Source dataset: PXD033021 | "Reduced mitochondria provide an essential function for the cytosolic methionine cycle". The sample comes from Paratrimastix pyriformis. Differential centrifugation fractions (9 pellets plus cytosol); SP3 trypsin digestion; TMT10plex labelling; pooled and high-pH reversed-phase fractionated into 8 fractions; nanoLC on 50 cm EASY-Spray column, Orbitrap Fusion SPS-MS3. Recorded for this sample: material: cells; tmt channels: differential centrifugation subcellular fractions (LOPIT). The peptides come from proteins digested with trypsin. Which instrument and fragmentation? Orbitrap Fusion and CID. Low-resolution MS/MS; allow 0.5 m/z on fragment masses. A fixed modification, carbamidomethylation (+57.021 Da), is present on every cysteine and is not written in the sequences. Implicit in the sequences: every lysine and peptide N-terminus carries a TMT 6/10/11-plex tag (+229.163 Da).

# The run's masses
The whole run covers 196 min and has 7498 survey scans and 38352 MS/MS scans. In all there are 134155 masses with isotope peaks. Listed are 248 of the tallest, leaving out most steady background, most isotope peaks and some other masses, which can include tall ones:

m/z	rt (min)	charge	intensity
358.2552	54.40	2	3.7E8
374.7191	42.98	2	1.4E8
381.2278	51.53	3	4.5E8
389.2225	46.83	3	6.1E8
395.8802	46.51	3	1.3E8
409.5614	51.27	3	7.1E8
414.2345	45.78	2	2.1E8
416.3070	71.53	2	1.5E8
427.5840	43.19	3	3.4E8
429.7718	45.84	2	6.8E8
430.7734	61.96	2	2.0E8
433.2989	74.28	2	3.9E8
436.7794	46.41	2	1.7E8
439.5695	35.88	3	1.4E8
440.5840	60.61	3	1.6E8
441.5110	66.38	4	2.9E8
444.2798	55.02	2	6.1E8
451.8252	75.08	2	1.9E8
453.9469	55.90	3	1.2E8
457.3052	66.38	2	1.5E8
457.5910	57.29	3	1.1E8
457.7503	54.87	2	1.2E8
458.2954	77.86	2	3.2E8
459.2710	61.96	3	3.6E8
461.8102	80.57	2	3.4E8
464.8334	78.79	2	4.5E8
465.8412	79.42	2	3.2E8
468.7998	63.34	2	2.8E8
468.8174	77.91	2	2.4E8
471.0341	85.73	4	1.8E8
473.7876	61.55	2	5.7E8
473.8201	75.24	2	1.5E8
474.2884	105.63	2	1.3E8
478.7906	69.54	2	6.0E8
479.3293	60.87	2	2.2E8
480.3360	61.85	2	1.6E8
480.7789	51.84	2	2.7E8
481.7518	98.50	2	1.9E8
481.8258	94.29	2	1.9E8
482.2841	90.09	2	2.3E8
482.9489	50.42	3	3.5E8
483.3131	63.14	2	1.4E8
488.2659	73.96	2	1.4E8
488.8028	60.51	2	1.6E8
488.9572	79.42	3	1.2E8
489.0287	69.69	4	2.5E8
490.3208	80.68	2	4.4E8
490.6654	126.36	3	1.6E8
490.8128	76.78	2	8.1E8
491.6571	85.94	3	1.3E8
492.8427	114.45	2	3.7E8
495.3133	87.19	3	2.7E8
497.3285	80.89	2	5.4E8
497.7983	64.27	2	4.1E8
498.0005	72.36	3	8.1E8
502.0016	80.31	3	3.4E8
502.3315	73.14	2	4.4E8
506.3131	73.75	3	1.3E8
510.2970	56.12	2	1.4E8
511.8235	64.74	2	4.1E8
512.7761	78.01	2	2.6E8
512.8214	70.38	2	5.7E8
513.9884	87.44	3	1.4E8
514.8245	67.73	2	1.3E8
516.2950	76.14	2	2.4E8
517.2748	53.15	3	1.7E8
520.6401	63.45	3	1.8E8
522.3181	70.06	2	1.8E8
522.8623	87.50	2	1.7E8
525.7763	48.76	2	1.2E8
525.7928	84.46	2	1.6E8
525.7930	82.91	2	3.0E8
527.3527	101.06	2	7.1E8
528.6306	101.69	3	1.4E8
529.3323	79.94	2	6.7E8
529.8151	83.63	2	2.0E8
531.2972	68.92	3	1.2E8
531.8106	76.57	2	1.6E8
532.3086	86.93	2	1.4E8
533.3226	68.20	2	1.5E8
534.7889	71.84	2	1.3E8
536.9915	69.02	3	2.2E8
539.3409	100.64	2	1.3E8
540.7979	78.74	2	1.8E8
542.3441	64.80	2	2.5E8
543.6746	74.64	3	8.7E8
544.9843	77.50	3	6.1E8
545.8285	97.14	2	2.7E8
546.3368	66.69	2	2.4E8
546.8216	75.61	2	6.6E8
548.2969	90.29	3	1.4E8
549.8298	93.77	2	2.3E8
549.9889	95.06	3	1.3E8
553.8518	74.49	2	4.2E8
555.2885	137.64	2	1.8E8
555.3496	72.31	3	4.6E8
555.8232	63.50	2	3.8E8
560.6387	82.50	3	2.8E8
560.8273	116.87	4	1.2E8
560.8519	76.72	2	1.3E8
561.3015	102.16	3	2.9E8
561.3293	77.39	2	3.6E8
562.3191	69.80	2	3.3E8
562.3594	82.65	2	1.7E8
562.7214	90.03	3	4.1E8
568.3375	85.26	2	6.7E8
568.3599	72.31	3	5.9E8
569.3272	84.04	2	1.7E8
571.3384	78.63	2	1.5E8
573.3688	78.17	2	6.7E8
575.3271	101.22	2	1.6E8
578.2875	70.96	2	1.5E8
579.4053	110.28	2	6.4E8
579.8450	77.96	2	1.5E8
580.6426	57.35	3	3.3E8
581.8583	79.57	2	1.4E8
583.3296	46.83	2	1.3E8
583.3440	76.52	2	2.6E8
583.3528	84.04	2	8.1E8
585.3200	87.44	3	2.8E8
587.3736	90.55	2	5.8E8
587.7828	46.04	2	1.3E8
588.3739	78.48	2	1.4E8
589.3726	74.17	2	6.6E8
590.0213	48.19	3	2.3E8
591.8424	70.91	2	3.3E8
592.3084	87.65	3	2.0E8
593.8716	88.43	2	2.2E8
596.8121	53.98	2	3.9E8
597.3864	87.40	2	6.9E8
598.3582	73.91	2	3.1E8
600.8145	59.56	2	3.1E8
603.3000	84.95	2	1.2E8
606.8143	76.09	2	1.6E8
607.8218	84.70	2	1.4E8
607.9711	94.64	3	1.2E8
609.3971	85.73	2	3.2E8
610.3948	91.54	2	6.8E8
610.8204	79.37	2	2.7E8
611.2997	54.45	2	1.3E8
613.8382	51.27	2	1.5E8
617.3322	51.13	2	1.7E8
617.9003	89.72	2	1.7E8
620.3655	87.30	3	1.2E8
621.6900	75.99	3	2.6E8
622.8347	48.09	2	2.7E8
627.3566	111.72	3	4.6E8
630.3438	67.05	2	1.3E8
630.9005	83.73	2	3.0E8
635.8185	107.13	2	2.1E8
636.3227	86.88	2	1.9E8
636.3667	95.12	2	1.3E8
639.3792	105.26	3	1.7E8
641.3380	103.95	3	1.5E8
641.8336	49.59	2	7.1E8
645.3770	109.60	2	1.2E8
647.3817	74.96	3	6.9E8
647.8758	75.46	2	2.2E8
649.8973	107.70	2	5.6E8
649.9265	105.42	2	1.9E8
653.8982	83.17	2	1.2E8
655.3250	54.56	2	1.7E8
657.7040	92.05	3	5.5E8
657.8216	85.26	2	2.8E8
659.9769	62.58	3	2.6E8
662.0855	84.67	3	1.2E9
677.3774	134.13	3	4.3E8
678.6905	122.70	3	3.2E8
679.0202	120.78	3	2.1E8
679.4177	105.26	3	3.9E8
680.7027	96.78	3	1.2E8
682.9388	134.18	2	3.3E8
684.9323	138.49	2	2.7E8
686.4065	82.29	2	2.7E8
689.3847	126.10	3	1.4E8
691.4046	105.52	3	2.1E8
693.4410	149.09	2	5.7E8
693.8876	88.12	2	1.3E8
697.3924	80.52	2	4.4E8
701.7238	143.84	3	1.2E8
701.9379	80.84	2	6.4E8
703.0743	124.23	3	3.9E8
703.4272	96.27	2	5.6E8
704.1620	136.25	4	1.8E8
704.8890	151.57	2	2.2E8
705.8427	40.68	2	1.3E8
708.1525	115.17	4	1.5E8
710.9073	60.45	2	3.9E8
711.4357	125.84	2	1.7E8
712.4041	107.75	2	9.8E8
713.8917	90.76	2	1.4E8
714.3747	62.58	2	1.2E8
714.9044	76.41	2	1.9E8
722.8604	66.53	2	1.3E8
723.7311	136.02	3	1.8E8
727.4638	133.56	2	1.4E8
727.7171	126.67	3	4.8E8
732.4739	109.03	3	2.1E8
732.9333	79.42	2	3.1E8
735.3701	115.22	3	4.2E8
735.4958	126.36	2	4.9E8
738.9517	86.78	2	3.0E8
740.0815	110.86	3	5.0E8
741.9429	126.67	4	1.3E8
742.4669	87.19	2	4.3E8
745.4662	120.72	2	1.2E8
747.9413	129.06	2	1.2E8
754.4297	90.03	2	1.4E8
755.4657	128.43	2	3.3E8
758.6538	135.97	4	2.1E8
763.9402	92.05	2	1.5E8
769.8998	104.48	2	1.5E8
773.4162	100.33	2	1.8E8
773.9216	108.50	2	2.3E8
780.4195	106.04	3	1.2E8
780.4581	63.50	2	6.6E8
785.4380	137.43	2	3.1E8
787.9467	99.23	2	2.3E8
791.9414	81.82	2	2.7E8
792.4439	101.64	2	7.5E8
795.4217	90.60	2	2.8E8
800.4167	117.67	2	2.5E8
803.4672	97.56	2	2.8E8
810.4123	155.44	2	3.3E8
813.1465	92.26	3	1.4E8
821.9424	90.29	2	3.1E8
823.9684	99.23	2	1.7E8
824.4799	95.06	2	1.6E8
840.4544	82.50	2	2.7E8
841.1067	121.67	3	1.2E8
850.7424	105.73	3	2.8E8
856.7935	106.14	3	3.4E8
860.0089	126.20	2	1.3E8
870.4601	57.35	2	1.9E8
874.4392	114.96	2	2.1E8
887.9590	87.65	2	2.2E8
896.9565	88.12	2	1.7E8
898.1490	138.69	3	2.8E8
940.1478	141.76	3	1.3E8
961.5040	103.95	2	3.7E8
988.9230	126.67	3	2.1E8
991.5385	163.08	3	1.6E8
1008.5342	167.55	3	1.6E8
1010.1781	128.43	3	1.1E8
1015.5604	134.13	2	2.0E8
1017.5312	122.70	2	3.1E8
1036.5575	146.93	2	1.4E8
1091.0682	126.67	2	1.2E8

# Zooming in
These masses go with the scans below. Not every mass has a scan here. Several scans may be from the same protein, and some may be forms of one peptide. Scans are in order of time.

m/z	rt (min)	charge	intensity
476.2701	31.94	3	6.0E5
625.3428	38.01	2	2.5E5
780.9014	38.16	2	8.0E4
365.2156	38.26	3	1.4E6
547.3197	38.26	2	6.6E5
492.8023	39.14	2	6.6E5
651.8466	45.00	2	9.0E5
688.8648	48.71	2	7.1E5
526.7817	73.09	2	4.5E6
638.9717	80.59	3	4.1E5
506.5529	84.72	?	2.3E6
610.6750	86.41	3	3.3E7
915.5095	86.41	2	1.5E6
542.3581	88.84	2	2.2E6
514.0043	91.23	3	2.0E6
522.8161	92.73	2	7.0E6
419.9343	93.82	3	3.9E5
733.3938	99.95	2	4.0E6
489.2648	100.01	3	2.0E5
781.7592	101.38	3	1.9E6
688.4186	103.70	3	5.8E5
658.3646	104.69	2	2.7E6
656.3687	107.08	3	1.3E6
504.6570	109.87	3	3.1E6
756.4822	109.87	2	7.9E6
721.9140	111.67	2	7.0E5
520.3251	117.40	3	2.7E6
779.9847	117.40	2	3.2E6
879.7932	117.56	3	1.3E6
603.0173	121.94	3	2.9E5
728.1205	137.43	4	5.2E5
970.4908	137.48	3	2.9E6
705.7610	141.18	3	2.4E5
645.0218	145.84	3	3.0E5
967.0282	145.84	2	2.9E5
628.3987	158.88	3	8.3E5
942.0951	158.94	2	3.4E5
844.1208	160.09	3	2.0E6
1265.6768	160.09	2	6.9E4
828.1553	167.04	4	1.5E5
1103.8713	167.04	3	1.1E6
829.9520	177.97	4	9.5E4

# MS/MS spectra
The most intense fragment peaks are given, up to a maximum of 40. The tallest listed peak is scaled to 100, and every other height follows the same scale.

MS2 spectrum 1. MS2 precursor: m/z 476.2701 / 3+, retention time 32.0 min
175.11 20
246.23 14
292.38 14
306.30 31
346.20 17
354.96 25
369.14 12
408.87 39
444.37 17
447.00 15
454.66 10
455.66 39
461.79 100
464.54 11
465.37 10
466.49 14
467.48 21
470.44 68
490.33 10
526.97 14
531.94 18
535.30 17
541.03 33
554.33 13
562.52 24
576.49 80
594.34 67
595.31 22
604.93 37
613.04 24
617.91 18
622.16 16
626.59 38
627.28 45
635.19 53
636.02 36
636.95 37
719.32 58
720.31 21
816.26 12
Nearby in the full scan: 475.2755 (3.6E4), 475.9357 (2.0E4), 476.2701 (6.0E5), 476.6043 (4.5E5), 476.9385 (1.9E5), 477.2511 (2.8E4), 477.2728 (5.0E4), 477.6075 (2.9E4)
Assigned peaks:
y1 +R 175.11
y5 535.30
y6 +S 622.16
y7 +P 719.32
y8 +P 816.26
y8++ 408.87
b3 +RPA 554.33
b4++ +G 306.30
b5++ +P 354.96
b7++ +PS 447.00
b8++ +S 490.33
b9++ +T 541.03
b10++ +A 576.49
b11++ +T 627.28
b9-H2O++ 531.94
b11-H2O++ 617.91
p-H2O+++ 470.44
y7 isotope 720.31
First choice: RPAGPPSSTATR
Certainty: confident

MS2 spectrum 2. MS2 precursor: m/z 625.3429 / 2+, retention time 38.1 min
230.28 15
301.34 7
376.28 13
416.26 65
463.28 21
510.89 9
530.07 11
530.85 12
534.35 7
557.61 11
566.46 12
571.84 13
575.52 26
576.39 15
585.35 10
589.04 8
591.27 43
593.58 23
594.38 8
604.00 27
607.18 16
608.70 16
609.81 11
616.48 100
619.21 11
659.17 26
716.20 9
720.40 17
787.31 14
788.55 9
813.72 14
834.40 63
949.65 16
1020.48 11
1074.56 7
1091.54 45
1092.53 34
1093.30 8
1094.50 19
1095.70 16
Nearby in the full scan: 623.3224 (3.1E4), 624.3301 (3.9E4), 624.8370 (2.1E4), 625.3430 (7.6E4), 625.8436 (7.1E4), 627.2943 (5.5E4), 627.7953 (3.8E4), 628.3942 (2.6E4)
Assigned peaks:
y1 +K 376.28
y2 +S 463.28
y3 +A 534.35
y4 +G 591.27
y5 +E 720.40
y6 +N 834.40
b1 +A 301.34
b2 +D 416.26
b4 +NE 659.17
b5 +G 716.20
b6 +A 787.31
p-H2O++ 616.48
First choice: ADNEGASK
Certainty: confident

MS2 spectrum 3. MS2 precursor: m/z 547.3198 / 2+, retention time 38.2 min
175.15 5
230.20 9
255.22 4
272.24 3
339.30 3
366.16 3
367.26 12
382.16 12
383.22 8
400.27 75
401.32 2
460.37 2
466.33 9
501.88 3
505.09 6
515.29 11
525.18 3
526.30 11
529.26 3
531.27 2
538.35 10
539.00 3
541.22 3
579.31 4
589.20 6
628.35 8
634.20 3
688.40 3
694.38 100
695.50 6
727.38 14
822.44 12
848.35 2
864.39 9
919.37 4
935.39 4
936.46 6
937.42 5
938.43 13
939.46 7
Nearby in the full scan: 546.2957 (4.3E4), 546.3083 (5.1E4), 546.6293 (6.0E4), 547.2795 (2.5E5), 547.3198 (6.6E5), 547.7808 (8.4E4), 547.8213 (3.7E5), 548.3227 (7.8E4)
Assigned peaks:
y1 +R 175.15
y2 +P 272.24
y3 +Q 400.27
y4 +D 515.29
y5 +L 628.35
y6 +V 727.38
b1 +H 367.26
b2 +V 466.33
b3 +L 579.31
b4 +D 694.38
b5 +Q 822.44
y2-NH3 255.22
y3-H2O 382.16
a1 339.30
p-H2O++ 538.35
y3 isotope 401.32
b4 isotope 695.50
First choice: HVLDQPR
Certainty: confident

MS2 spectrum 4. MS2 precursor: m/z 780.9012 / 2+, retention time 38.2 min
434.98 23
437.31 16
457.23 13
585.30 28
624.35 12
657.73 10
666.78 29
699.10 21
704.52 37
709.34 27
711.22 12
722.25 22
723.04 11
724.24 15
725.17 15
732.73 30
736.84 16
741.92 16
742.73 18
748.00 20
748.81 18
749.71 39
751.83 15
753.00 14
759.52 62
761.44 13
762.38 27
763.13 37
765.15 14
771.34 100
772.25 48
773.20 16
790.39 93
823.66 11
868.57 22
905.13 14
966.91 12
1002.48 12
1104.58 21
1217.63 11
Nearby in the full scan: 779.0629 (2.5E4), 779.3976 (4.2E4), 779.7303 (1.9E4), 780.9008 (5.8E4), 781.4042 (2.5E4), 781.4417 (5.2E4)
Assigned peaks:
y7 790.39
y10 +QAD 1104.58
y11 +L 1217.63
b2 +NL 457.23
b3 +Q 585.30
b5 +AD 771.34
b8 +GSS 1002.48
First choice: NLQADGSSQQQR
Certainty: confident

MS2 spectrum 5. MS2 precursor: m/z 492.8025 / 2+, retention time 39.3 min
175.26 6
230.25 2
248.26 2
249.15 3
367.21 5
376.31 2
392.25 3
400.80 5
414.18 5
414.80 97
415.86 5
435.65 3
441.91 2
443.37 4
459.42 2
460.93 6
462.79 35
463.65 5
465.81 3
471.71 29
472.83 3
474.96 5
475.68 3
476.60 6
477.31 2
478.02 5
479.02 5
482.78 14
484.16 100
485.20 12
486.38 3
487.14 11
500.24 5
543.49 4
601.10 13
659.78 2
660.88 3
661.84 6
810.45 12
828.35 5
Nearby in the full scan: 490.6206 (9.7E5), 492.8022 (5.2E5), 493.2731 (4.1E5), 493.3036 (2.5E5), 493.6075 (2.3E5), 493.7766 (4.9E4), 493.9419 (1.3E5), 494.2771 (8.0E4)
Assigned peaks: none made
First choice: no reliable match

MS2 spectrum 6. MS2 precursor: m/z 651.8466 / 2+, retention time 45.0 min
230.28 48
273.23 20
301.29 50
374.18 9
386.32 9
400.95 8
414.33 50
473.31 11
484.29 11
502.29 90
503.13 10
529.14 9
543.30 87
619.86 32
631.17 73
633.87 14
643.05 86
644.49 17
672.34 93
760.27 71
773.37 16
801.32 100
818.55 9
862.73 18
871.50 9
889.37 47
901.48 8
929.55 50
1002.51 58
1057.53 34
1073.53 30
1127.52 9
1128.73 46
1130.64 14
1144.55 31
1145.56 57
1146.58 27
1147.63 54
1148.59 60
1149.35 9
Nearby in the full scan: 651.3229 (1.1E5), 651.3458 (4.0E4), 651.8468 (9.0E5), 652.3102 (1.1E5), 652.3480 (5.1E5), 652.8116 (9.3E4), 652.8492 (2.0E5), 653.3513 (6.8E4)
Assigned peaks:
y3 +QAR 374.18
y4 +Q 502.29
y5 +E 631.17
y6 +E 760.27
y7 +E 889.37
y8 +L 1002.51
b1 +A 301.29
b2 +L 414.33
b3 +E 543.30
b4 +E 672.34
b5 +E 801.32
b6 +Q 929.55
b7 +Q 1057.53
y4-H2O 484.29
a1 273.23
a2 386.32
a5 773.37
a6 901.48
p-H2O++ 643.05
y4 isotope 503.13
First choice: ALEEEQQAR
Certainty: confident

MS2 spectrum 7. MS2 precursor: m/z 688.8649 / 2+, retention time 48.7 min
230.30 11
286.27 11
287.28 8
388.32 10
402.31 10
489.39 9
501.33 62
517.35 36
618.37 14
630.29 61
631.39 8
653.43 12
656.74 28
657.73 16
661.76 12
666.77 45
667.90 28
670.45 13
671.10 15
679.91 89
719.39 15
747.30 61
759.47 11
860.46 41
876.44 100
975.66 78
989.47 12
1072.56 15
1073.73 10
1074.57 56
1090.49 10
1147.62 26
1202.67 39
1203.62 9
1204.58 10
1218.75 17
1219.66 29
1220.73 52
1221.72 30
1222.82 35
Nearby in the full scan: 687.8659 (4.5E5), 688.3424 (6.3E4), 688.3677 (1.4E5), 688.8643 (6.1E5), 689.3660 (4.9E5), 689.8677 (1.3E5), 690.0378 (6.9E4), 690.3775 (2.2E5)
Assigned peaks:
y3 +VQR 402.31
y4 +V 501.33
y5 +E 630.29
y6 +E 759.47
y7 +T 860.46
y8 +E 989.47
y9 +T 1090.49
b2 +GT 388.32
b3 +E 517.35
b4 +T 618.37
b5 +E 747.30
b6 +E 876.44
b8 +VV 1074.57
b9 +Q 1202.67
y9-H2O 1072.56
a3 489.39
a5 719.39
p-H2O++ 679.91
y5 isotope 631.39
y9-H2O isotope 1073.73
b9 isotope 1203.62
First choice: GTETEEVVQR
Certainty: confident

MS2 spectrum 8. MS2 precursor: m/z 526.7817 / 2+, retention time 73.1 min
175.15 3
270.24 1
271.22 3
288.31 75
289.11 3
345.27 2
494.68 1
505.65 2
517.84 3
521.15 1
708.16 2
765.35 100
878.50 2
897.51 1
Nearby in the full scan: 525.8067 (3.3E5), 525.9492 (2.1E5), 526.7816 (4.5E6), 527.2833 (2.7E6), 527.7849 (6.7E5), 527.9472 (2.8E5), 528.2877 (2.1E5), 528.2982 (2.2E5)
Assigned peaks:
y1 +R 175.15
y2 +L 288.31
b1 +D 345.27
b5 765.35
b6 +L 878.50
y2-H2O 270.24
y2-NH3 271.22
p-H2O++ 517.84
First choice: DGFTDLR
Certainty: leaning

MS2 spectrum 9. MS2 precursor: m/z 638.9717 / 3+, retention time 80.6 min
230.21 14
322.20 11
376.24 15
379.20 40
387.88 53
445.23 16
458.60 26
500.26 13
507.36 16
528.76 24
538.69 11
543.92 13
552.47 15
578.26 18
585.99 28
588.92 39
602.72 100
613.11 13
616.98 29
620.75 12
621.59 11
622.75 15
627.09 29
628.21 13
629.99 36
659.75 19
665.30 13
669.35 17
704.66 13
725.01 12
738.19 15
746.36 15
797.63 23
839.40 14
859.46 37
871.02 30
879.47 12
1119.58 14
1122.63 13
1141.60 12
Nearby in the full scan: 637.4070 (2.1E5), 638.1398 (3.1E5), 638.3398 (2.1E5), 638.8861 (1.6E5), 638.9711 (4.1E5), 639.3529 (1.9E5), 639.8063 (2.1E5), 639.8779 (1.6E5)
Assigned peaks:
y2 +FR 322.20
y3 +G 379.20
y4 +Q 507.36
y5 +A 578.26
y6 +C 738.19
y7 +T 839.40
y8++ +C 500.26
y9++ +G 528.76
b6 746.36
b7 +L 859.46
b8++ +G 458.60
b9++ +C 538.69
b11++ +TC 669.35
b14++ +AQG 797.63
b15++ +F 871.02
First choice: VADSSGLGCTCAQGFR
Certainty: confident

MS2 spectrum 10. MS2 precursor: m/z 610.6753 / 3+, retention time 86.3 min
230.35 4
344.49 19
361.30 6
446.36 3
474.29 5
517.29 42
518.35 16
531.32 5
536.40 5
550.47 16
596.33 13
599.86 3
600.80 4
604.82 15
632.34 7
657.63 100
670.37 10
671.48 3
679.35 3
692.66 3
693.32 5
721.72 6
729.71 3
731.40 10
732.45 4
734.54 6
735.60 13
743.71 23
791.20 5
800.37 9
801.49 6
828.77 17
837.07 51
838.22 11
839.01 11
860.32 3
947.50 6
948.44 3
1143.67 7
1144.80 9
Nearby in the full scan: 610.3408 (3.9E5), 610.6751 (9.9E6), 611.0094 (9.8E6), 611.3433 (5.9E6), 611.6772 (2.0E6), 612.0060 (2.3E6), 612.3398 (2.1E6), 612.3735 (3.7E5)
Assigned peaks:
y5 517.29
y6 +D 632.34
y7 +V 731.40
y8 +E 860.32
y9 +S 947.50
y11 +PV 1143.67
y13++ +GR 679.35
y14++ +I 735.60
b1 +M 361.30
b3 +IG 531.32
b4++ +R 344.49
b8++ 550.47
b9++ +V 599.86
b10++ +D 657.63
b12++ +AT 743.71
b13++ +L 800.37
b14++ +G 828.77
b12-H2O++ 734.54
p-H2O+++ 604.82
y5 isotope 518.35
y7 isotope 732.45
y9 isotope 948.44
First choice: MIGRPVSEVDATLGR
Certainty: confident

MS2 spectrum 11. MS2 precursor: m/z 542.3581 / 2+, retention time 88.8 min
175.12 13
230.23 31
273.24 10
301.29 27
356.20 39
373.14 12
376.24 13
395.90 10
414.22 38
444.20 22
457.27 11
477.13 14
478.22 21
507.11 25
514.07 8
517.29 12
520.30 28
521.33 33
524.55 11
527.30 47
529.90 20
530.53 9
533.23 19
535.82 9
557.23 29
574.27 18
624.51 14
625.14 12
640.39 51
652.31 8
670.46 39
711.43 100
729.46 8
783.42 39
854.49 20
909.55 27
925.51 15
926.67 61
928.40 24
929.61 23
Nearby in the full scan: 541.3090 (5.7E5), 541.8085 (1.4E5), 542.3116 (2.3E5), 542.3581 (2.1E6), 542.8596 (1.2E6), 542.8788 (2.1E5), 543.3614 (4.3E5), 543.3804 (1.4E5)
Assigned peaks:
y1 +R 175.12
y3 +PT 373.14
y4 +A 444.20
y5 +L 557.23
y6 +I 670.46
y7 +L 783.42
b1 +A 301.29
b2 +L 414.22
b3 +I 527.30
b4 +L 640.39
b5 +A 711.43
b7 +PT 909.55
y6-H2O 652.31
a1 273.24
p-H2O++ 533.23
First choice: ALILAPTR
Certainty: tentative
Also possible: ALIIAPTR, tentative

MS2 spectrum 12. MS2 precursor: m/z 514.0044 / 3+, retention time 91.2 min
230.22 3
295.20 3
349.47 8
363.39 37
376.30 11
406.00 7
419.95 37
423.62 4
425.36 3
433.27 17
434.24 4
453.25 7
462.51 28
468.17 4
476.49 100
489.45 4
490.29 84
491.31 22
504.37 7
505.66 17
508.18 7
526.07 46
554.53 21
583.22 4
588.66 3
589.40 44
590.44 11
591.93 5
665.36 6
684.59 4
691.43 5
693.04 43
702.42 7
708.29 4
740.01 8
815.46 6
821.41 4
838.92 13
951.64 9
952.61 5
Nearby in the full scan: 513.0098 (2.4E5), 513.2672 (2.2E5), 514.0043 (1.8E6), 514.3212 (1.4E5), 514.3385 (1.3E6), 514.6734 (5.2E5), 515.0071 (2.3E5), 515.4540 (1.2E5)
Assigned peaks:
y1 +K 376.30
y2 +G 433.27
y3 +G 490.29
y4 +V 589.40
y4++ 295.20
y5 +I 702.42
y6 +I 815.46
b4++ 363.39
b5++ +I 419.95
b6 +I 951.64
b6++ 476.49
b7++ +V 526.07
b8++ +G 554.53
y2 isotope 434.24
y3 isotope 491.31
y4 isotope 590.44
b6 isotope 952.61
First choice: RPLEIIVGGK
Certainty: confident

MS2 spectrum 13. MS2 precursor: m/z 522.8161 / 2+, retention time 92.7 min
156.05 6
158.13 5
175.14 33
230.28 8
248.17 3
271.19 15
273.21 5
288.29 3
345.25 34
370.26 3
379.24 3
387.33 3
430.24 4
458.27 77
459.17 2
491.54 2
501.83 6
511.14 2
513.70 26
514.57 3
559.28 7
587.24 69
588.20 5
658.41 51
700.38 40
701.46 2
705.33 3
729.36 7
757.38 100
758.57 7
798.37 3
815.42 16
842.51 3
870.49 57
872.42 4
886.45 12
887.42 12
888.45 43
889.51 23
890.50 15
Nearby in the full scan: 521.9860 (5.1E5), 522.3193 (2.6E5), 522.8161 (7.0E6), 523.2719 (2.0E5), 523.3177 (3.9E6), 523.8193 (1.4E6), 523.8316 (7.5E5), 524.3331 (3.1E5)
Assigned peaks:
y1 +R 175.14
y2 +L 288.29
y3 +V 387.33
y6 +LEA 700.38
b1 +D 345.25
b4 +LEA 658.41
b5 +V 757.38
b6 +L 870.49
y1-NH3 158.13
y2-NH3 271.19
y3-NH3 370.26
a2 430.24
a3 559.28
a5 729.36
a6 842.51
y4 or b2 458.27
y5 or b3 587.24
p-H2O++ 513.70
y6 isotope 701.46
b5 isotope 758.57
First choice: DLEAVLR
Certainty: confident

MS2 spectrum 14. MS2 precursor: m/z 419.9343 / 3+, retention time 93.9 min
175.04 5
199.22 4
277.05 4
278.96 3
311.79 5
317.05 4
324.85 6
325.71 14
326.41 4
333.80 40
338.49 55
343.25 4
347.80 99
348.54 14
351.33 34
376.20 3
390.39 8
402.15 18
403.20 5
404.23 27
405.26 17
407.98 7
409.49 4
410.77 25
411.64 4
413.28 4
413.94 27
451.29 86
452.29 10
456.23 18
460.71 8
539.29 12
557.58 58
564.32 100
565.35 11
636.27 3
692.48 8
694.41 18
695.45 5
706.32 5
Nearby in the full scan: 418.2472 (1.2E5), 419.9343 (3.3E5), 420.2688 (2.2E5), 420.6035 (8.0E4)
Assigned peaks:
y1 +R 175.04
y3 +IY 451.29
y4 +L 564.32
y5++ +H 351.33
y6++ +T 402.15
b1 +L 343.25
b2 +L 456.23
b3 +T 557.58
b4 +H 694.41
b4++ 347.80
b5++ +L 404.23
b3-H2O 539.29
p-H2O+++ 413.94
y3 isotope 452.29
y4 isotope 565.35
b4 isotope 695.45
First choice: LLTHLIYR
Certainty: confident

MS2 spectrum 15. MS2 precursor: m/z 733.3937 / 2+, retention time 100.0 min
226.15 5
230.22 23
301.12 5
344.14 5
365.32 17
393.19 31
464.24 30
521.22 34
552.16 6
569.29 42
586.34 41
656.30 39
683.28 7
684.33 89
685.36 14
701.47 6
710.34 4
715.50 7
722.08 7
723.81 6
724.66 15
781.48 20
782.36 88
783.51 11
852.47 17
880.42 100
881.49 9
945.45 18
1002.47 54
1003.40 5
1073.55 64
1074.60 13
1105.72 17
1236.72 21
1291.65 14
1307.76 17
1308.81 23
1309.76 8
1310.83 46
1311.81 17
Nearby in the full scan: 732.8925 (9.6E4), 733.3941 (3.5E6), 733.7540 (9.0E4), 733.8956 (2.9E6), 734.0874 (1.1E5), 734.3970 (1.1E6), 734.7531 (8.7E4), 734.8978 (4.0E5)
Assigned peaks:
y4 586.34
y5 +V 685.36
y6 +P 782.36
y7 +Y 945.45
y8 +G 1002.47
y9 +A 1073.55
b1 +Y 393.19
b2 +A 464.24
b3 +G 521.22
b4 +Y 684.33
b5 +P 781.48
b6 +V 880.42
b8 +PQ 1105.72
b9 +W 1291.65
y2-NH3 344.14
y4-NH3 569.29
a1 365.32
a4 656.30
a6 852.47
p-H2O++ 724.66
y6 isotope 783.51
b6 isotope 881.49
y8 isotope 1003.40
y9 isotope 1074.60
First choice: YAGYPVPQWR
Certainty: confident

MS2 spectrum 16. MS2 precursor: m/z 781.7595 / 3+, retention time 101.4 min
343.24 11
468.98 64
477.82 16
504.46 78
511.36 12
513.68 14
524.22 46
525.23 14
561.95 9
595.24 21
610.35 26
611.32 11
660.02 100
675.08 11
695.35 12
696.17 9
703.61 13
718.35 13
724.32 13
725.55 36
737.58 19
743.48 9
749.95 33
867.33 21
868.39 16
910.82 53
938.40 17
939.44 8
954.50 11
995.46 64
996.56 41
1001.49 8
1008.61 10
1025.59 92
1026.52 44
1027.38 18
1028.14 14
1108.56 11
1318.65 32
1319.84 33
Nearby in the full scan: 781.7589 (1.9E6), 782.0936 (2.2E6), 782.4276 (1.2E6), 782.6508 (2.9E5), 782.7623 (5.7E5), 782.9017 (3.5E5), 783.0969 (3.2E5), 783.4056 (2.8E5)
Assigned peaks:
y4 524.22
y5 +A 595.24
y8 +SGQ 867.33
y9 +A 938.40
y10 +G 995.46
y11 +L 1108.56
y13 +PL 1318.65
y13++ 660.02
y14++ +A 695.35
y20++ 1001.49
b1 +L 343.24
b3 +PA 511.36
b4 +V 610.35
b5 +D 725.55
b7 +QT 954.50
b7++ 477.82
b8 +A 1025.59
b9++ +P 561.95
b11++ +LL 675.08
b12++ +G 703.61
b17++ 910.82
b8-NH3 1008.61
b20+++ or y15-NH3++ 737.58
y4 isotope 525.23
y9 isotope 939.44
y10 isotope 996.56
b8 isotope 1026.52
y13 isotope 1319.84
First choice: LPAVDQTAPLLGASGQAPHRD
Certainty: confident

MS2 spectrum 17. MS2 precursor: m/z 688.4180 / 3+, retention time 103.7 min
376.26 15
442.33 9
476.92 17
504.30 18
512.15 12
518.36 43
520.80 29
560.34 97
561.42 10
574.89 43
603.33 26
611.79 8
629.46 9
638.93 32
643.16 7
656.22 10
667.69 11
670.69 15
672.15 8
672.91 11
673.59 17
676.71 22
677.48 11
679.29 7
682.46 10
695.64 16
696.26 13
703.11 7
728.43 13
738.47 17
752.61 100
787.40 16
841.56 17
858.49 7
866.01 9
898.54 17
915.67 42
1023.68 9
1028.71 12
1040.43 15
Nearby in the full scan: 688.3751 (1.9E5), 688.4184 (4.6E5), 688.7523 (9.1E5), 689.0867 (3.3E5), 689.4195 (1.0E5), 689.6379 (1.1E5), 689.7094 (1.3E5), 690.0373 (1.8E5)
Assigned peaks:
y1 +K 376.26
y3 +PS 560.34
y5 +NL 787.40
y6 +A 858.49
y7 +G 915.67
y8 +L 1028.71
y10++ +GH 611.79
b4 629.46
b5 +V 728.43
b6 +I 841.56
b7 +G 898.54
b8++ +H 518.36
b9++ +L 574.89
b11++ +GA 638.93
b13++ +NL 752.61
p-H2O+++ 682.46
y3 isotope 561.42
First choice: VATQVIGHLGANLPSK
Certainty: confident

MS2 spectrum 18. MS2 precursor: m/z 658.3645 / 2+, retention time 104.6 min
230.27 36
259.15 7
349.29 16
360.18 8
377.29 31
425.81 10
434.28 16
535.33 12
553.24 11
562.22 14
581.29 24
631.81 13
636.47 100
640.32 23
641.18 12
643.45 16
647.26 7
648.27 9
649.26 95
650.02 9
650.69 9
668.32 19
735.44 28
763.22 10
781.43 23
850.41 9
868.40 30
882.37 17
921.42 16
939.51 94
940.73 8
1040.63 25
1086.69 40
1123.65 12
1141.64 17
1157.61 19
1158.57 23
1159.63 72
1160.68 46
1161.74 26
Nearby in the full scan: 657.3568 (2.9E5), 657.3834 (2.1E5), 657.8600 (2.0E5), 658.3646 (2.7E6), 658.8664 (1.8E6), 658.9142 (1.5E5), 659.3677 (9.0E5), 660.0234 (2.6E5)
Assigned peaks:
y5 535.33
y6 +L 648.27
y7 +S 735.44
y8 +F 882.37
y9 +G 939.51
b2 +FG 434.28
b3 +F 581.29
b4 +S 668.32
b5 +L 781.43
b6 +S 868.40
b8 +AT 1040.63
b9 +T 1141.64
y3-NH3 360.18
b6-H2O 850.41
b9-H2O 1123.65
a1 349.29
a3 553.24
a4 640.32
b1 or y3 377.29
y9-H2O or b7-H2O 921.42
p-H2O++ 649.26
First choice: FGFSLSATTR
Certainty: confident

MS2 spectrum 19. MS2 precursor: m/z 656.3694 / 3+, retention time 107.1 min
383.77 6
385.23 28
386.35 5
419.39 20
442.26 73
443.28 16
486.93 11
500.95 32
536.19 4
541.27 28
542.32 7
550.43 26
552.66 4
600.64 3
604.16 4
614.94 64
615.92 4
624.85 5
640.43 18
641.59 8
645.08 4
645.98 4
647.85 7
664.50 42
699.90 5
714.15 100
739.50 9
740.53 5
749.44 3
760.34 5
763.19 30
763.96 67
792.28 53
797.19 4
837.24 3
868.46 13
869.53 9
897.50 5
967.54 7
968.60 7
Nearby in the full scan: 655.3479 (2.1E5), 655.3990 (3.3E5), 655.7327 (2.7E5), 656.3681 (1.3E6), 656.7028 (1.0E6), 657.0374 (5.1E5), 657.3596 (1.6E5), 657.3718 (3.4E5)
Assigned peaks:
y3 +PLR 385.23
y4 +G 442.26
y6 +VV 640.43
y7 +V 739.50
y8 +E 868.46
y9 +V 967.54
b5++ 383.77
b6++ +A 419.39
b7++ +Y 500.95
b8++ +V 550.43
b9++ +E 614.94
b10++ +V 664.50
b11++ +V 714.15
b12++ +V 763.19
b13++ +G 792.28
b5-NH3 749.44
y5 or b8-H2O++ 541.27
y3 isotope 386.35
y4 isotope 443.28
y6 isotope 641.59
y7 isotope 740.53
First choice: VHDANAYVEVVVGPLR
Certainty: confident

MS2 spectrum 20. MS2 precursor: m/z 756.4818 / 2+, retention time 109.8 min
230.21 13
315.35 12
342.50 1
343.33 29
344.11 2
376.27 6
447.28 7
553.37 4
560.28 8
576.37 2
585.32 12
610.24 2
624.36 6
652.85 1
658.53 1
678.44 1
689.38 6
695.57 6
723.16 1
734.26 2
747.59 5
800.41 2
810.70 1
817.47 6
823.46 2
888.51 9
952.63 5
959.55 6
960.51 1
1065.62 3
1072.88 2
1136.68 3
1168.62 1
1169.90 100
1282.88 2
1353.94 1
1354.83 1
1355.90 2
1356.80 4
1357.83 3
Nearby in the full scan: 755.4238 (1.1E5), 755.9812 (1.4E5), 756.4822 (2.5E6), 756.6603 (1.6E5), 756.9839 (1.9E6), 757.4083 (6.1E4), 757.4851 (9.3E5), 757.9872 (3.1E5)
Assigned peaks:
y1 +K 376.27
y2 +A 447.28
y3 +L 560.28
y4 +E 689.38
y5 +Q 817.47
y6 +A 888.51
y7 +A 959.55
y9 +PL 1169.90
y9++ 585.32
b1 +I 343.33
b3 +PL 553.37
b4 +A 624.36
b5 +A 695.57
b6 +Q 823.46
b7 +E 952.63
b8 +L 1065.62
b9 +A 1136.68
a1 315.35
p-H2O++ 747.59
y7 isotope 960.51
First choice: IPLAAQELAK
Certainty: confident

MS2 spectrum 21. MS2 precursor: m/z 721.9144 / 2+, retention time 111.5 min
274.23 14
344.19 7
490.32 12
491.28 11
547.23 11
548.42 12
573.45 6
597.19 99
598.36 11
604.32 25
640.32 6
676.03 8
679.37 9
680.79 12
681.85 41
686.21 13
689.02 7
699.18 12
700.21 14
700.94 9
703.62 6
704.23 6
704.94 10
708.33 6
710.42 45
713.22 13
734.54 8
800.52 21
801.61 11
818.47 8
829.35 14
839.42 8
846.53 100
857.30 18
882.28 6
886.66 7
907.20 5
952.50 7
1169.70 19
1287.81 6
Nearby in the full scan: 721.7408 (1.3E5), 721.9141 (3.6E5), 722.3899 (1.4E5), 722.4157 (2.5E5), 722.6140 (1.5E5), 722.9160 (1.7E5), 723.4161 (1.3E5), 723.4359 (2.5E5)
Assigned peaks:
y2 +VR 274.23
y5 +PPE 597.19
y7 +IE 839.42
y8 +L 952.50
b1 +N 344.19
b2 +F 491.28
b3 +L 604.32
b5 +IE 846.53
b8 +PPE 1169.70
y6-H2O 708.33
a5 818.47
p-H2O++ 713.22
y5 isotope 598.36
First choice: NFLIEPPEVR
Certainty: confident

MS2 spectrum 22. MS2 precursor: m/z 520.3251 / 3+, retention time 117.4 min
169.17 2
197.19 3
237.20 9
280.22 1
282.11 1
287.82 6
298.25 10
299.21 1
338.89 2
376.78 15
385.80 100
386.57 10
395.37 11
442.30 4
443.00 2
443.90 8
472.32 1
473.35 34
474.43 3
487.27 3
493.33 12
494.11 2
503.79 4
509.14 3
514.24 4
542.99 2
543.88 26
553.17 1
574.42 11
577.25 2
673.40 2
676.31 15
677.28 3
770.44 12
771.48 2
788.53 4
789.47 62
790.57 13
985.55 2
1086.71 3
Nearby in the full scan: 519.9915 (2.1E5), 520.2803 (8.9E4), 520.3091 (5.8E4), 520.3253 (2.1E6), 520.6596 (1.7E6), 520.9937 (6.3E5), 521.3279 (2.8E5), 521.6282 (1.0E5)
Assigned peaks:
y2 +PK 473.35
y2++ 237.20
y3 +T 574.42
y3++ 287.82
y4 +V 673.40
y5 +P 770.44
y5++ 385.80
y6++ +I 442.30
b3 +AEF 577.25
b4 +V 676.31
b5 +I 789.47
b5++ 395.37
b6++ +P 443.90
b7 +V 985.55
b7++ 493.33
b8 +T 1086.71
b8++ 543.88
y5-H2O++ 376.78
y2 isotope 474.43
b4 isotope 677.28
b5 isotope 790.57
First choice: AEFVIPVTPK
Certainty: confident

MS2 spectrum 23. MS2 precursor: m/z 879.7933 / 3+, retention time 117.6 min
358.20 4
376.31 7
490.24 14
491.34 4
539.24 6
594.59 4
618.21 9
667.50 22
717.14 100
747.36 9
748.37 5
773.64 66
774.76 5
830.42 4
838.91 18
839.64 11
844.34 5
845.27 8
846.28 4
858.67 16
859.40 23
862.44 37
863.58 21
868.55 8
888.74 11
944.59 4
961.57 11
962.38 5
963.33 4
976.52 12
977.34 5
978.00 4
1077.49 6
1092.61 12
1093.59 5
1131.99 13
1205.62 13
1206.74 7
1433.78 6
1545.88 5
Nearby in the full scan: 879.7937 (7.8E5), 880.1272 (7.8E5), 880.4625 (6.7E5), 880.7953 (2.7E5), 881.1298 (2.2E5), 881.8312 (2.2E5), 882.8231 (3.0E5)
Assigned peaks:
y1 +K 376.31
y2 +N 490.24
y3 +Q 618.21
y4 +E 747.36
y5 +D 862.44
y6 +V 961.57
y7 +M 1092.61
b7 976.52
b8 +T 1077.49
b8++ 539.24
b10++ +QQ 667.50
b12 +VL 1545.88
b12++ 773.64
b13++ +M 838.91
b14++ +V 888.74
b18++ 1131.99
y1-H2O 358.20
y5-H2O 844.34
y6-NH3 944.59
b6-H2O 859.40
y10++ or b11++ 717.14
y8 or b9 1205.62
y2 isotope 491.34
y4 isotope 748.37
y5 isotope 863.58
y6 isotope 962.38
b7 isotope 977.34
y7 isotope 1093.59
First choice: SVVCSDVTQQVLMVDEQNK
Certainty: confident

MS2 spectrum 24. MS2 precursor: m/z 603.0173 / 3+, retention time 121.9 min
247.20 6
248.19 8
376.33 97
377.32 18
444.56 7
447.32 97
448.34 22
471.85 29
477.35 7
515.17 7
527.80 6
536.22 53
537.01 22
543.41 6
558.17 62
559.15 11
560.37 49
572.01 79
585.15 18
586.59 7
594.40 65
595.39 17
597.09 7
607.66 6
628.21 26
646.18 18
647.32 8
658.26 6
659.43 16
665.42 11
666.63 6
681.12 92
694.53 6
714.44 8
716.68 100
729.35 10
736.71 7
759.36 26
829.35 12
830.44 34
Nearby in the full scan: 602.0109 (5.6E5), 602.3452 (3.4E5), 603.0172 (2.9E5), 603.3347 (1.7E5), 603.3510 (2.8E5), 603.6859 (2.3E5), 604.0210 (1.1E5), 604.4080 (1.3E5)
Assigned peaks:
y1 +K 376.33
y2 +A 447.32
y3 +F 594.40
y4 +A 665.42
b3 +TIV 543.41
b5 +GN 714.44
b6 +D 829.35
b7++ +I 471.85
b8++ +E 536.22
b9++ +A 572.01
b11++ +AF 681.12
b12++ +A 716.68
p-H2O+++ 597.09
y1 isotope 377.32
y2 isotope 448.34
y3 isotope 595.39
First choice: TIVGNDIEAAFAK
Certainty: confident

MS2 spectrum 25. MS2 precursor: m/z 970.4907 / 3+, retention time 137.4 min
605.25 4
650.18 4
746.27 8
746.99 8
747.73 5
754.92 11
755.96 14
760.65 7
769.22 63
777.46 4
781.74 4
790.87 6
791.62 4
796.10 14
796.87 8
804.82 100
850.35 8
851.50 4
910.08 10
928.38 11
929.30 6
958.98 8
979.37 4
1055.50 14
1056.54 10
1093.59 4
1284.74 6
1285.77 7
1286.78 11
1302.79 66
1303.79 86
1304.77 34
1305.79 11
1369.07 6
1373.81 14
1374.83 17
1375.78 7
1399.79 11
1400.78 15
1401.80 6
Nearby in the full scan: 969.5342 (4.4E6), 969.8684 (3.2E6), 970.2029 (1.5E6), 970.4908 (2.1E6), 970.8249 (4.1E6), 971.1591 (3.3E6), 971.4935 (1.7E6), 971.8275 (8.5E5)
Assigned peaks:
y7 850.35
y11 1302.79
y12 +A 1373.81
y13++ +H 755.96
y16++ +TEN 928.38
b5 777.46
b7 +YD 1055.50
b9 +TE 1285.77
b10 +N 1399.79
b11++ +H 769.22
b12++ +A 804.82
b21++ 1303.79
y13-H2O++ 746.99
y7 isotope 851.50
b7 isotope 1056.54
First choice: LLASYYDTENHAPILESLSQMER
Certainty: fairly confident

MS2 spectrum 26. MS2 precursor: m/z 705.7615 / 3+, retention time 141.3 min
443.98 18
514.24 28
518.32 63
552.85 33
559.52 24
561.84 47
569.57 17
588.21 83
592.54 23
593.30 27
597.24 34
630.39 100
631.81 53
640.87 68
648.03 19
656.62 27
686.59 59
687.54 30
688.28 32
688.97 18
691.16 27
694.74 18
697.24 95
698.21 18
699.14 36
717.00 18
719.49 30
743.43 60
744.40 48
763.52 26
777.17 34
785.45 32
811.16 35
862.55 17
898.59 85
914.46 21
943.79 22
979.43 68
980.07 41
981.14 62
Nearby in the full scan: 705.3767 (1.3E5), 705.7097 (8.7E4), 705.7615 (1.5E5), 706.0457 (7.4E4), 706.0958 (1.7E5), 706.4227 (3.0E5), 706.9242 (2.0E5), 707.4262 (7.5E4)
Assigned peaks: none made
First choice: no reliable match

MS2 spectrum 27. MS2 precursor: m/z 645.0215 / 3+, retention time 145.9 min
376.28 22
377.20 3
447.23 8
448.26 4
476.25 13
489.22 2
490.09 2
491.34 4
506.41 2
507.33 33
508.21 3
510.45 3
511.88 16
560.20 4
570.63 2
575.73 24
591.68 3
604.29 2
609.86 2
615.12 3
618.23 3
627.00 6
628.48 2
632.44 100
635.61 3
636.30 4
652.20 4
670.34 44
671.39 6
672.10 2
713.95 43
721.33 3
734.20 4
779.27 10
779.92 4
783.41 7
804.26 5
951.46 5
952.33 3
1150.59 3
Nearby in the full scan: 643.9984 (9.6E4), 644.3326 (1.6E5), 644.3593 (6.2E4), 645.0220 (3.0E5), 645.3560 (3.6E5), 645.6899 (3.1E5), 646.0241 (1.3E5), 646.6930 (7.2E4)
Assigned peaks:
y1 +K 376.28
y2 +M 507.33
y3 +Y 670.34
y4 +L 783.41
b3 +LGC 560.20
b5 +PF 804.26
b6 +F 951.46
b6++ 476.25
b7++ +A 511.88
b8 +Q 1150.59
b8++ 575.73
b9++ +L 632.44
b10++ +Y 713.95
b11++ +M 779.27
y1 isotope 377.20
y2 isotope 508.21
y3 isotope 671.39
b6 isotope 952.33
First choice: LGCPFFAQLYMK
Certainty: confident

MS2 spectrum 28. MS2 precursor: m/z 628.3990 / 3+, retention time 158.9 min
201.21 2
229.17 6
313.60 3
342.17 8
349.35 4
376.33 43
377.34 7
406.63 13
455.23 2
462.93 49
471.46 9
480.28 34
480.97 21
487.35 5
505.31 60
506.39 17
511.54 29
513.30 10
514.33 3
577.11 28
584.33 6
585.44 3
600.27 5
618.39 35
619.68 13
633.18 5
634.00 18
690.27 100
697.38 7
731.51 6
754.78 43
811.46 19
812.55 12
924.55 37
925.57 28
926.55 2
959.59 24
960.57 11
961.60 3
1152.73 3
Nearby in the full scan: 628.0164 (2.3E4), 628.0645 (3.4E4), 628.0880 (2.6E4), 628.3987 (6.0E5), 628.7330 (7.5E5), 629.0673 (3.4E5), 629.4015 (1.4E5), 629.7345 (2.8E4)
Assigned peaks:
y1 +K 376.33
y2 +E 505.31
y3 +L 618.39
y4 +L 731.51
y6 +PM 959.59
y6++ 480.28
b3 +AIV 513.30
b5 +IA 697.38
b5++ 349.35
b6 +N 811.46
b6++ 406.63
b7 +L 924.55
b7++ 462.93
b8++ +P 511.54
b9 +M 1152.73
b9++ 577.11
b11++ +LL 690.27
b12++ +E 754.78
y2-H2O 487.35
y3-H2O 600.27
y6-H2O++ 471.46
y1 isotope 377.34
y2 isotope 506.39
b3 isotope 514.33
b6 isotope 812.55
y6 isotope 960.57
First choice: AIVIANLPMLLEK
Certainty: confident

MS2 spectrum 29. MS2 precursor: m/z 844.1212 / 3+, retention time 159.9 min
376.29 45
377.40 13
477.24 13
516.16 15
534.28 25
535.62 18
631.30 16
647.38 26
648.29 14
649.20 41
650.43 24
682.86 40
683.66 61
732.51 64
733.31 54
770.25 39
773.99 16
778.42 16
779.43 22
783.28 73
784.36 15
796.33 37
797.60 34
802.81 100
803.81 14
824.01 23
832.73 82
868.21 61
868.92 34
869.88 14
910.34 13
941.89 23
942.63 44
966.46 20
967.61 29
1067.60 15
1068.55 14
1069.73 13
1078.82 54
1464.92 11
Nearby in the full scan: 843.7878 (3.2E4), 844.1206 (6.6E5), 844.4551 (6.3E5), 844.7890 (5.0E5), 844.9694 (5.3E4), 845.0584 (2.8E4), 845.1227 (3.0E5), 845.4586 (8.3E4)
Assigned peaks:
y1 +K 376.29
y2 +T 477.24
y3 +G 534.28
y4 +D 649.20
y5 +F 796.33
y7 +GL 966.46
y8 +T 1067.60
b10++ 647.38
b11++ +A 682.86
b12++ +V 732.51
b13++ +T 783.28
b15++ +GL 868.21
b16++ +F 941.89
y5-H2O 778.42
y5-NH3 779.43
b13-H2O++ 773.99
y4-H2O or a4 631.30
y1 isotope 377.40
First choice: DVTNYTALDAAVTGLFDGTK
Certainty: fairly confident

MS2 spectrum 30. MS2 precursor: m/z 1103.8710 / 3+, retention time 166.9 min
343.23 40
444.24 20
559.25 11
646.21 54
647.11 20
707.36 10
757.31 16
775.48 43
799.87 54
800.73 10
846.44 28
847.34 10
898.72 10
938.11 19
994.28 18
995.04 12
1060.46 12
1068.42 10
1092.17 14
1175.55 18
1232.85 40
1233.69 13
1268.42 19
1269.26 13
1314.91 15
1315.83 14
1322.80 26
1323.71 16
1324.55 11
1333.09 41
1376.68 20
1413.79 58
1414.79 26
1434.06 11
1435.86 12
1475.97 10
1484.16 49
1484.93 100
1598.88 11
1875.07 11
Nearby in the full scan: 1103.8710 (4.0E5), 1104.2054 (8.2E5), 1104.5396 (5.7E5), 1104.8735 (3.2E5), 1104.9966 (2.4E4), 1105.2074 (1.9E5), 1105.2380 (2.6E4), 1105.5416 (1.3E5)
Assigned peaks:
y4 444.24
y5 +D 559.25
y6 +S 646.21
y7 +E 775.48
y8 +A 846.44
y10 +DV 1060.46
y11 +D 1175.55
y12 +F 1322.80
y13 +I 1435.86
b6 898.72
b10 1314.91
b11 +V 1413.79
b11++ 707.36
b13 +NA 1598.88
b13++ 799.87
b15 +FE 1875.07
b15++ 938.11
b17++ +IF 1068.42
b20++ +DDV 1232.85
b21++ +A 1268.42
b22++ +E 1333.09
b24++ +SD 1434.06
y7-H2O 757.31
y3 or b1 343.23
y27++ or b25++ 1484.16
y6 isotope 647.11
y8 isotope 847.34
b10 isotope 1315.83
y12 isotope 1323.71
b11 isotope 1414.79
First choice: LIQQGEEDTAVNAFEIFDDVAESDTPAR
Certainty: confident

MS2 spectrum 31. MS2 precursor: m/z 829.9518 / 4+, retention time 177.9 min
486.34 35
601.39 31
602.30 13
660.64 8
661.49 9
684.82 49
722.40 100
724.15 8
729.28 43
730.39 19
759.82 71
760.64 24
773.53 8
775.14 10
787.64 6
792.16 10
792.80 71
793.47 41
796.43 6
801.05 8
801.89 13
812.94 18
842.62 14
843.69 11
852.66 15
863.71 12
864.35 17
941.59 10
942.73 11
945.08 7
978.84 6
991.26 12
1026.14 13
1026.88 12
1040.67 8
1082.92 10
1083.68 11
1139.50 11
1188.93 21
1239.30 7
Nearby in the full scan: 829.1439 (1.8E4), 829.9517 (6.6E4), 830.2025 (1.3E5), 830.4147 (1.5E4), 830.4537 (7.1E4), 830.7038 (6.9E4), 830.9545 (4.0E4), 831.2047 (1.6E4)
Assigned peaks:
y4 486.34
y5 +D 601.39
y6 +Q 729.28
y7 +L 842.62
y8 +V 941.59
y9 +V 1040.67
b11++ 724.15
b13++ +PC 852.66
b16++ +FEA 1026.14
b17++ +L 1082.92
b18++ +L 1139.50
b19++ +V 1188.93
b5-H2O 773.53
y5 isotope 602.30
y6 isotope 730.39
First choice: LPLTHDPLENSPCFEALLVVLQDPTLR
Certainty: fairly confident

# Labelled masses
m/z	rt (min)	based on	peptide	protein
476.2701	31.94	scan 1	RPAGPPSSTATR	Uncharacterized protein (A0ABQ8UU77)
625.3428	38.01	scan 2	ADNEGASK	Uncharacterized protein (A0ABQ8U513)
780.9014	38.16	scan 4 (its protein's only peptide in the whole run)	NLQADGSSQQQR	Ankyrin 2 (A0ABQ8UE36) (rests on one peptide)
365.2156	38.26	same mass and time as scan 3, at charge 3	HVLDQPR	RNA helicase (A0ABQ8UYT1)
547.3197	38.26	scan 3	HVLDQPR	RNA helicase (A0ABQ8UYT1)
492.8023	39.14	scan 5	no label	-
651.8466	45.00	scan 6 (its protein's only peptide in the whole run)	ALEEEQQAR	Cilia- and flagella-associated protein 57 (A0ABQ8UFZ9) (rests on one peptide)
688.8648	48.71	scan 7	GTETEEVVQR	guanylate kinase (A0ABQ8USY2)
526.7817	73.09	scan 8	DGFTDLR (uncertain)	Uncharacterized protein (A0ABQ8UJ65), if the peptide is right
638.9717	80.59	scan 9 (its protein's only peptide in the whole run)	VADSSGLGCTCAQGFR	Transmembrane protein (A0ABQ8UAZ3) (rests on one peptide)
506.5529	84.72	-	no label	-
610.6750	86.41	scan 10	MIGRPVSEVDATLGR	3-ketodihydrosphingosine reductase (A0ABQ8UCV7)
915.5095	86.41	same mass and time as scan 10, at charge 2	MIGRPVSEVDATLGR	3-ketodihydrosphingosine reductase (A0ABQ8UCV7)
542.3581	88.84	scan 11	ALILAPTR (I or L uncertain)	RNA helicase (A0ABQ8UYT1)
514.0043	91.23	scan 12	RPLEIIVGGK	RNA helicase (A0ABQ8UYT1)
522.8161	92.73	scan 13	DLEAVLR	guanylate kinase (A0ABQ8USY2)
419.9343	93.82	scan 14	LLTHLIYR	Uncharacterized protein (A0ABQ8UJ65)
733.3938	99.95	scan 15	YAGYPVPQWR	Uncharacterized protein (A0ABQ8UJ65)
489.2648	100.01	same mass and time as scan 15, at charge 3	YAGYPVPQWR	Uncharacterized protein (A0ABQ8UJ65)
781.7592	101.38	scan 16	LPAVDQTAPLLGASGQAPHRD	3-ketodihydrosphingosine reductase (A0ABQ8UCV7)
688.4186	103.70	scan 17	VATQVIGHLGANLPSK	Importin beta-2 subunit family protein (A0ABQ8UVJ9)
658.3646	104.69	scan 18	FGFSLSATTR	guanylate kinase (A0ABQ8USY2)
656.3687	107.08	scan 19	VHDANAYVEVVVGPLR	Uncharacterized protein (A0ABQ8UJ65)
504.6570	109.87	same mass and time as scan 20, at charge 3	IPLAAQELAK	Coatomer subunit epsilon (CopE) (A0ABQ8UBJ7)
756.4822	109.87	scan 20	IPLAAQELAK	Coatomer subunit epsilon (CopE) (A0ABQ8UBJ7)
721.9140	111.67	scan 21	NFLIEPPEVR	RNA helicase (A0ABQ8UYT1)
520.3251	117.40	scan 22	AEFVIPVTPK	Uncharacterized protein (A0ABQ8UJ65)
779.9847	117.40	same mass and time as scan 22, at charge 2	AEFVIPVTPK	Uncharacterized protein (A0ABQ8UJ65)
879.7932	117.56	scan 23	SVVCSDVTQQVLMVDEQNK	RNA helicase (A0ABQ8UYT1)
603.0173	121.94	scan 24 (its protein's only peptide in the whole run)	TIVGNDIEAAFAK	Uncharacterized protein (A0ABQ8UP38) (rests on one peptide)
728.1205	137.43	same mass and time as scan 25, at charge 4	LLASYYDTENHAPILESLSQMER	Coatomer subunit epsilon (CopE) (A0ABQ8UBJ7)
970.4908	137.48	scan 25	LLASYYDTENHAPILESLSQMER	Coatomer subunit epsilon (CopE) (A0ABQ8UBJ7)
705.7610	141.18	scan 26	no label	-
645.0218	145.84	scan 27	LGCPFFAQLYMK	Uncharacterized protein (A0ABQ8U513)
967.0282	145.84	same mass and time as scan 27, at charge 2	LGCPFFAQLYMK	Uncharacterized protein (A0ABQ8U513)
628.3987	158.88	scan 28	AIVIANLPMLLEK	Uncharacterized protein (A0ABQ8U513)
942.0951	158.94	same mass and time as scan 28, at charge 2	AIVIANLPMLLEK	Uncharacterized protein (A0ABQ8U513)
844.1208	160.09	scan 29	DVTNYTALDAAVTGLFDGTK	3-ketodihydrosphingosine reductase (A0ABQ8UCV7)
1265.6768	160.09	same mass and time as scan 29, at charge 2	DVTNYTALDAAVTGLFDGTK	3-ketodihydrosphingosine reductase (A0ABQ8UCV7)
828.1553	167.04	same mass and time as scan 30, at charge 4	LIQQGEEDTAVNAFEIFDDVAESDTPAR	Importin beta-2 subunit family protein (A0ABQ8UVJ9)
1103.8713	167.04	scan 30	LIQQGEEDTAVNAFEIFDDVAESDTPAR	Importin beta-2 subunit family protein (A0ABQ8UVJ9)
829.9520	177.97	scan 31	LPLTHDPLENSPCFEALLVVLQDPTLR	Importin beta-2 subunit family protein (A0ABQ8UVJ9)

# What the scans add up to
- Scans 2, 27 and 28: 3 peptides of Uncharacterized protein (PAPYR_10844, A0ABQ8U513). These scans cover residues 111-123, 365-372 and 836-847 of its 1314 residues.
- Scans 3, 11, 12, 21 and 23: 5 peptides of RNA helicase (PAPYR_739, A0ABQ8UYT1). These scans cover residues 265-274, 365-371, 380-387 and 507-535 of its 1116 residues.
- Scans 7, 13 and 18: 3 peptides of guanylate kinase (PAPYR_2132, A0ABQ8USY2). These scans cover residues 69-78, 176-185 and 217-223 of its 229 residues.
- Scans 10, 16 and 29: 3 peptides of 3-ketodihydrosphingosine reductase (PAPYR_7502, A0ABQ8UCV7). These scans cover residues 212-231, 281-295 and 457-477 of its 477 residues.
- Scans 14, 15, 19 and 22: 4 peptides of Uncharacterized protein (PAPYR_7248, A0ABQ8UJ65). These scans cover residues 109-116, 246-255 and 431-456 of its 556 residues. Scan 8 may belong here too.
- Scans 17, 30 and 31: 3 peptides of Importin beta-2 subunit family protein (PAPYR_370, A0ABQ8UVJ9). These scans cover residues 231-258, 351-366 and 1077-1103 of its 1204 residues.
- Scans 20 and 25: 2 peptides of Coatomer subunit epsilon (CopE) (PAPYR_8051, A0ABQ8UBJ7). These scans cover residues 100-122 and 176-185 of its 323 residues.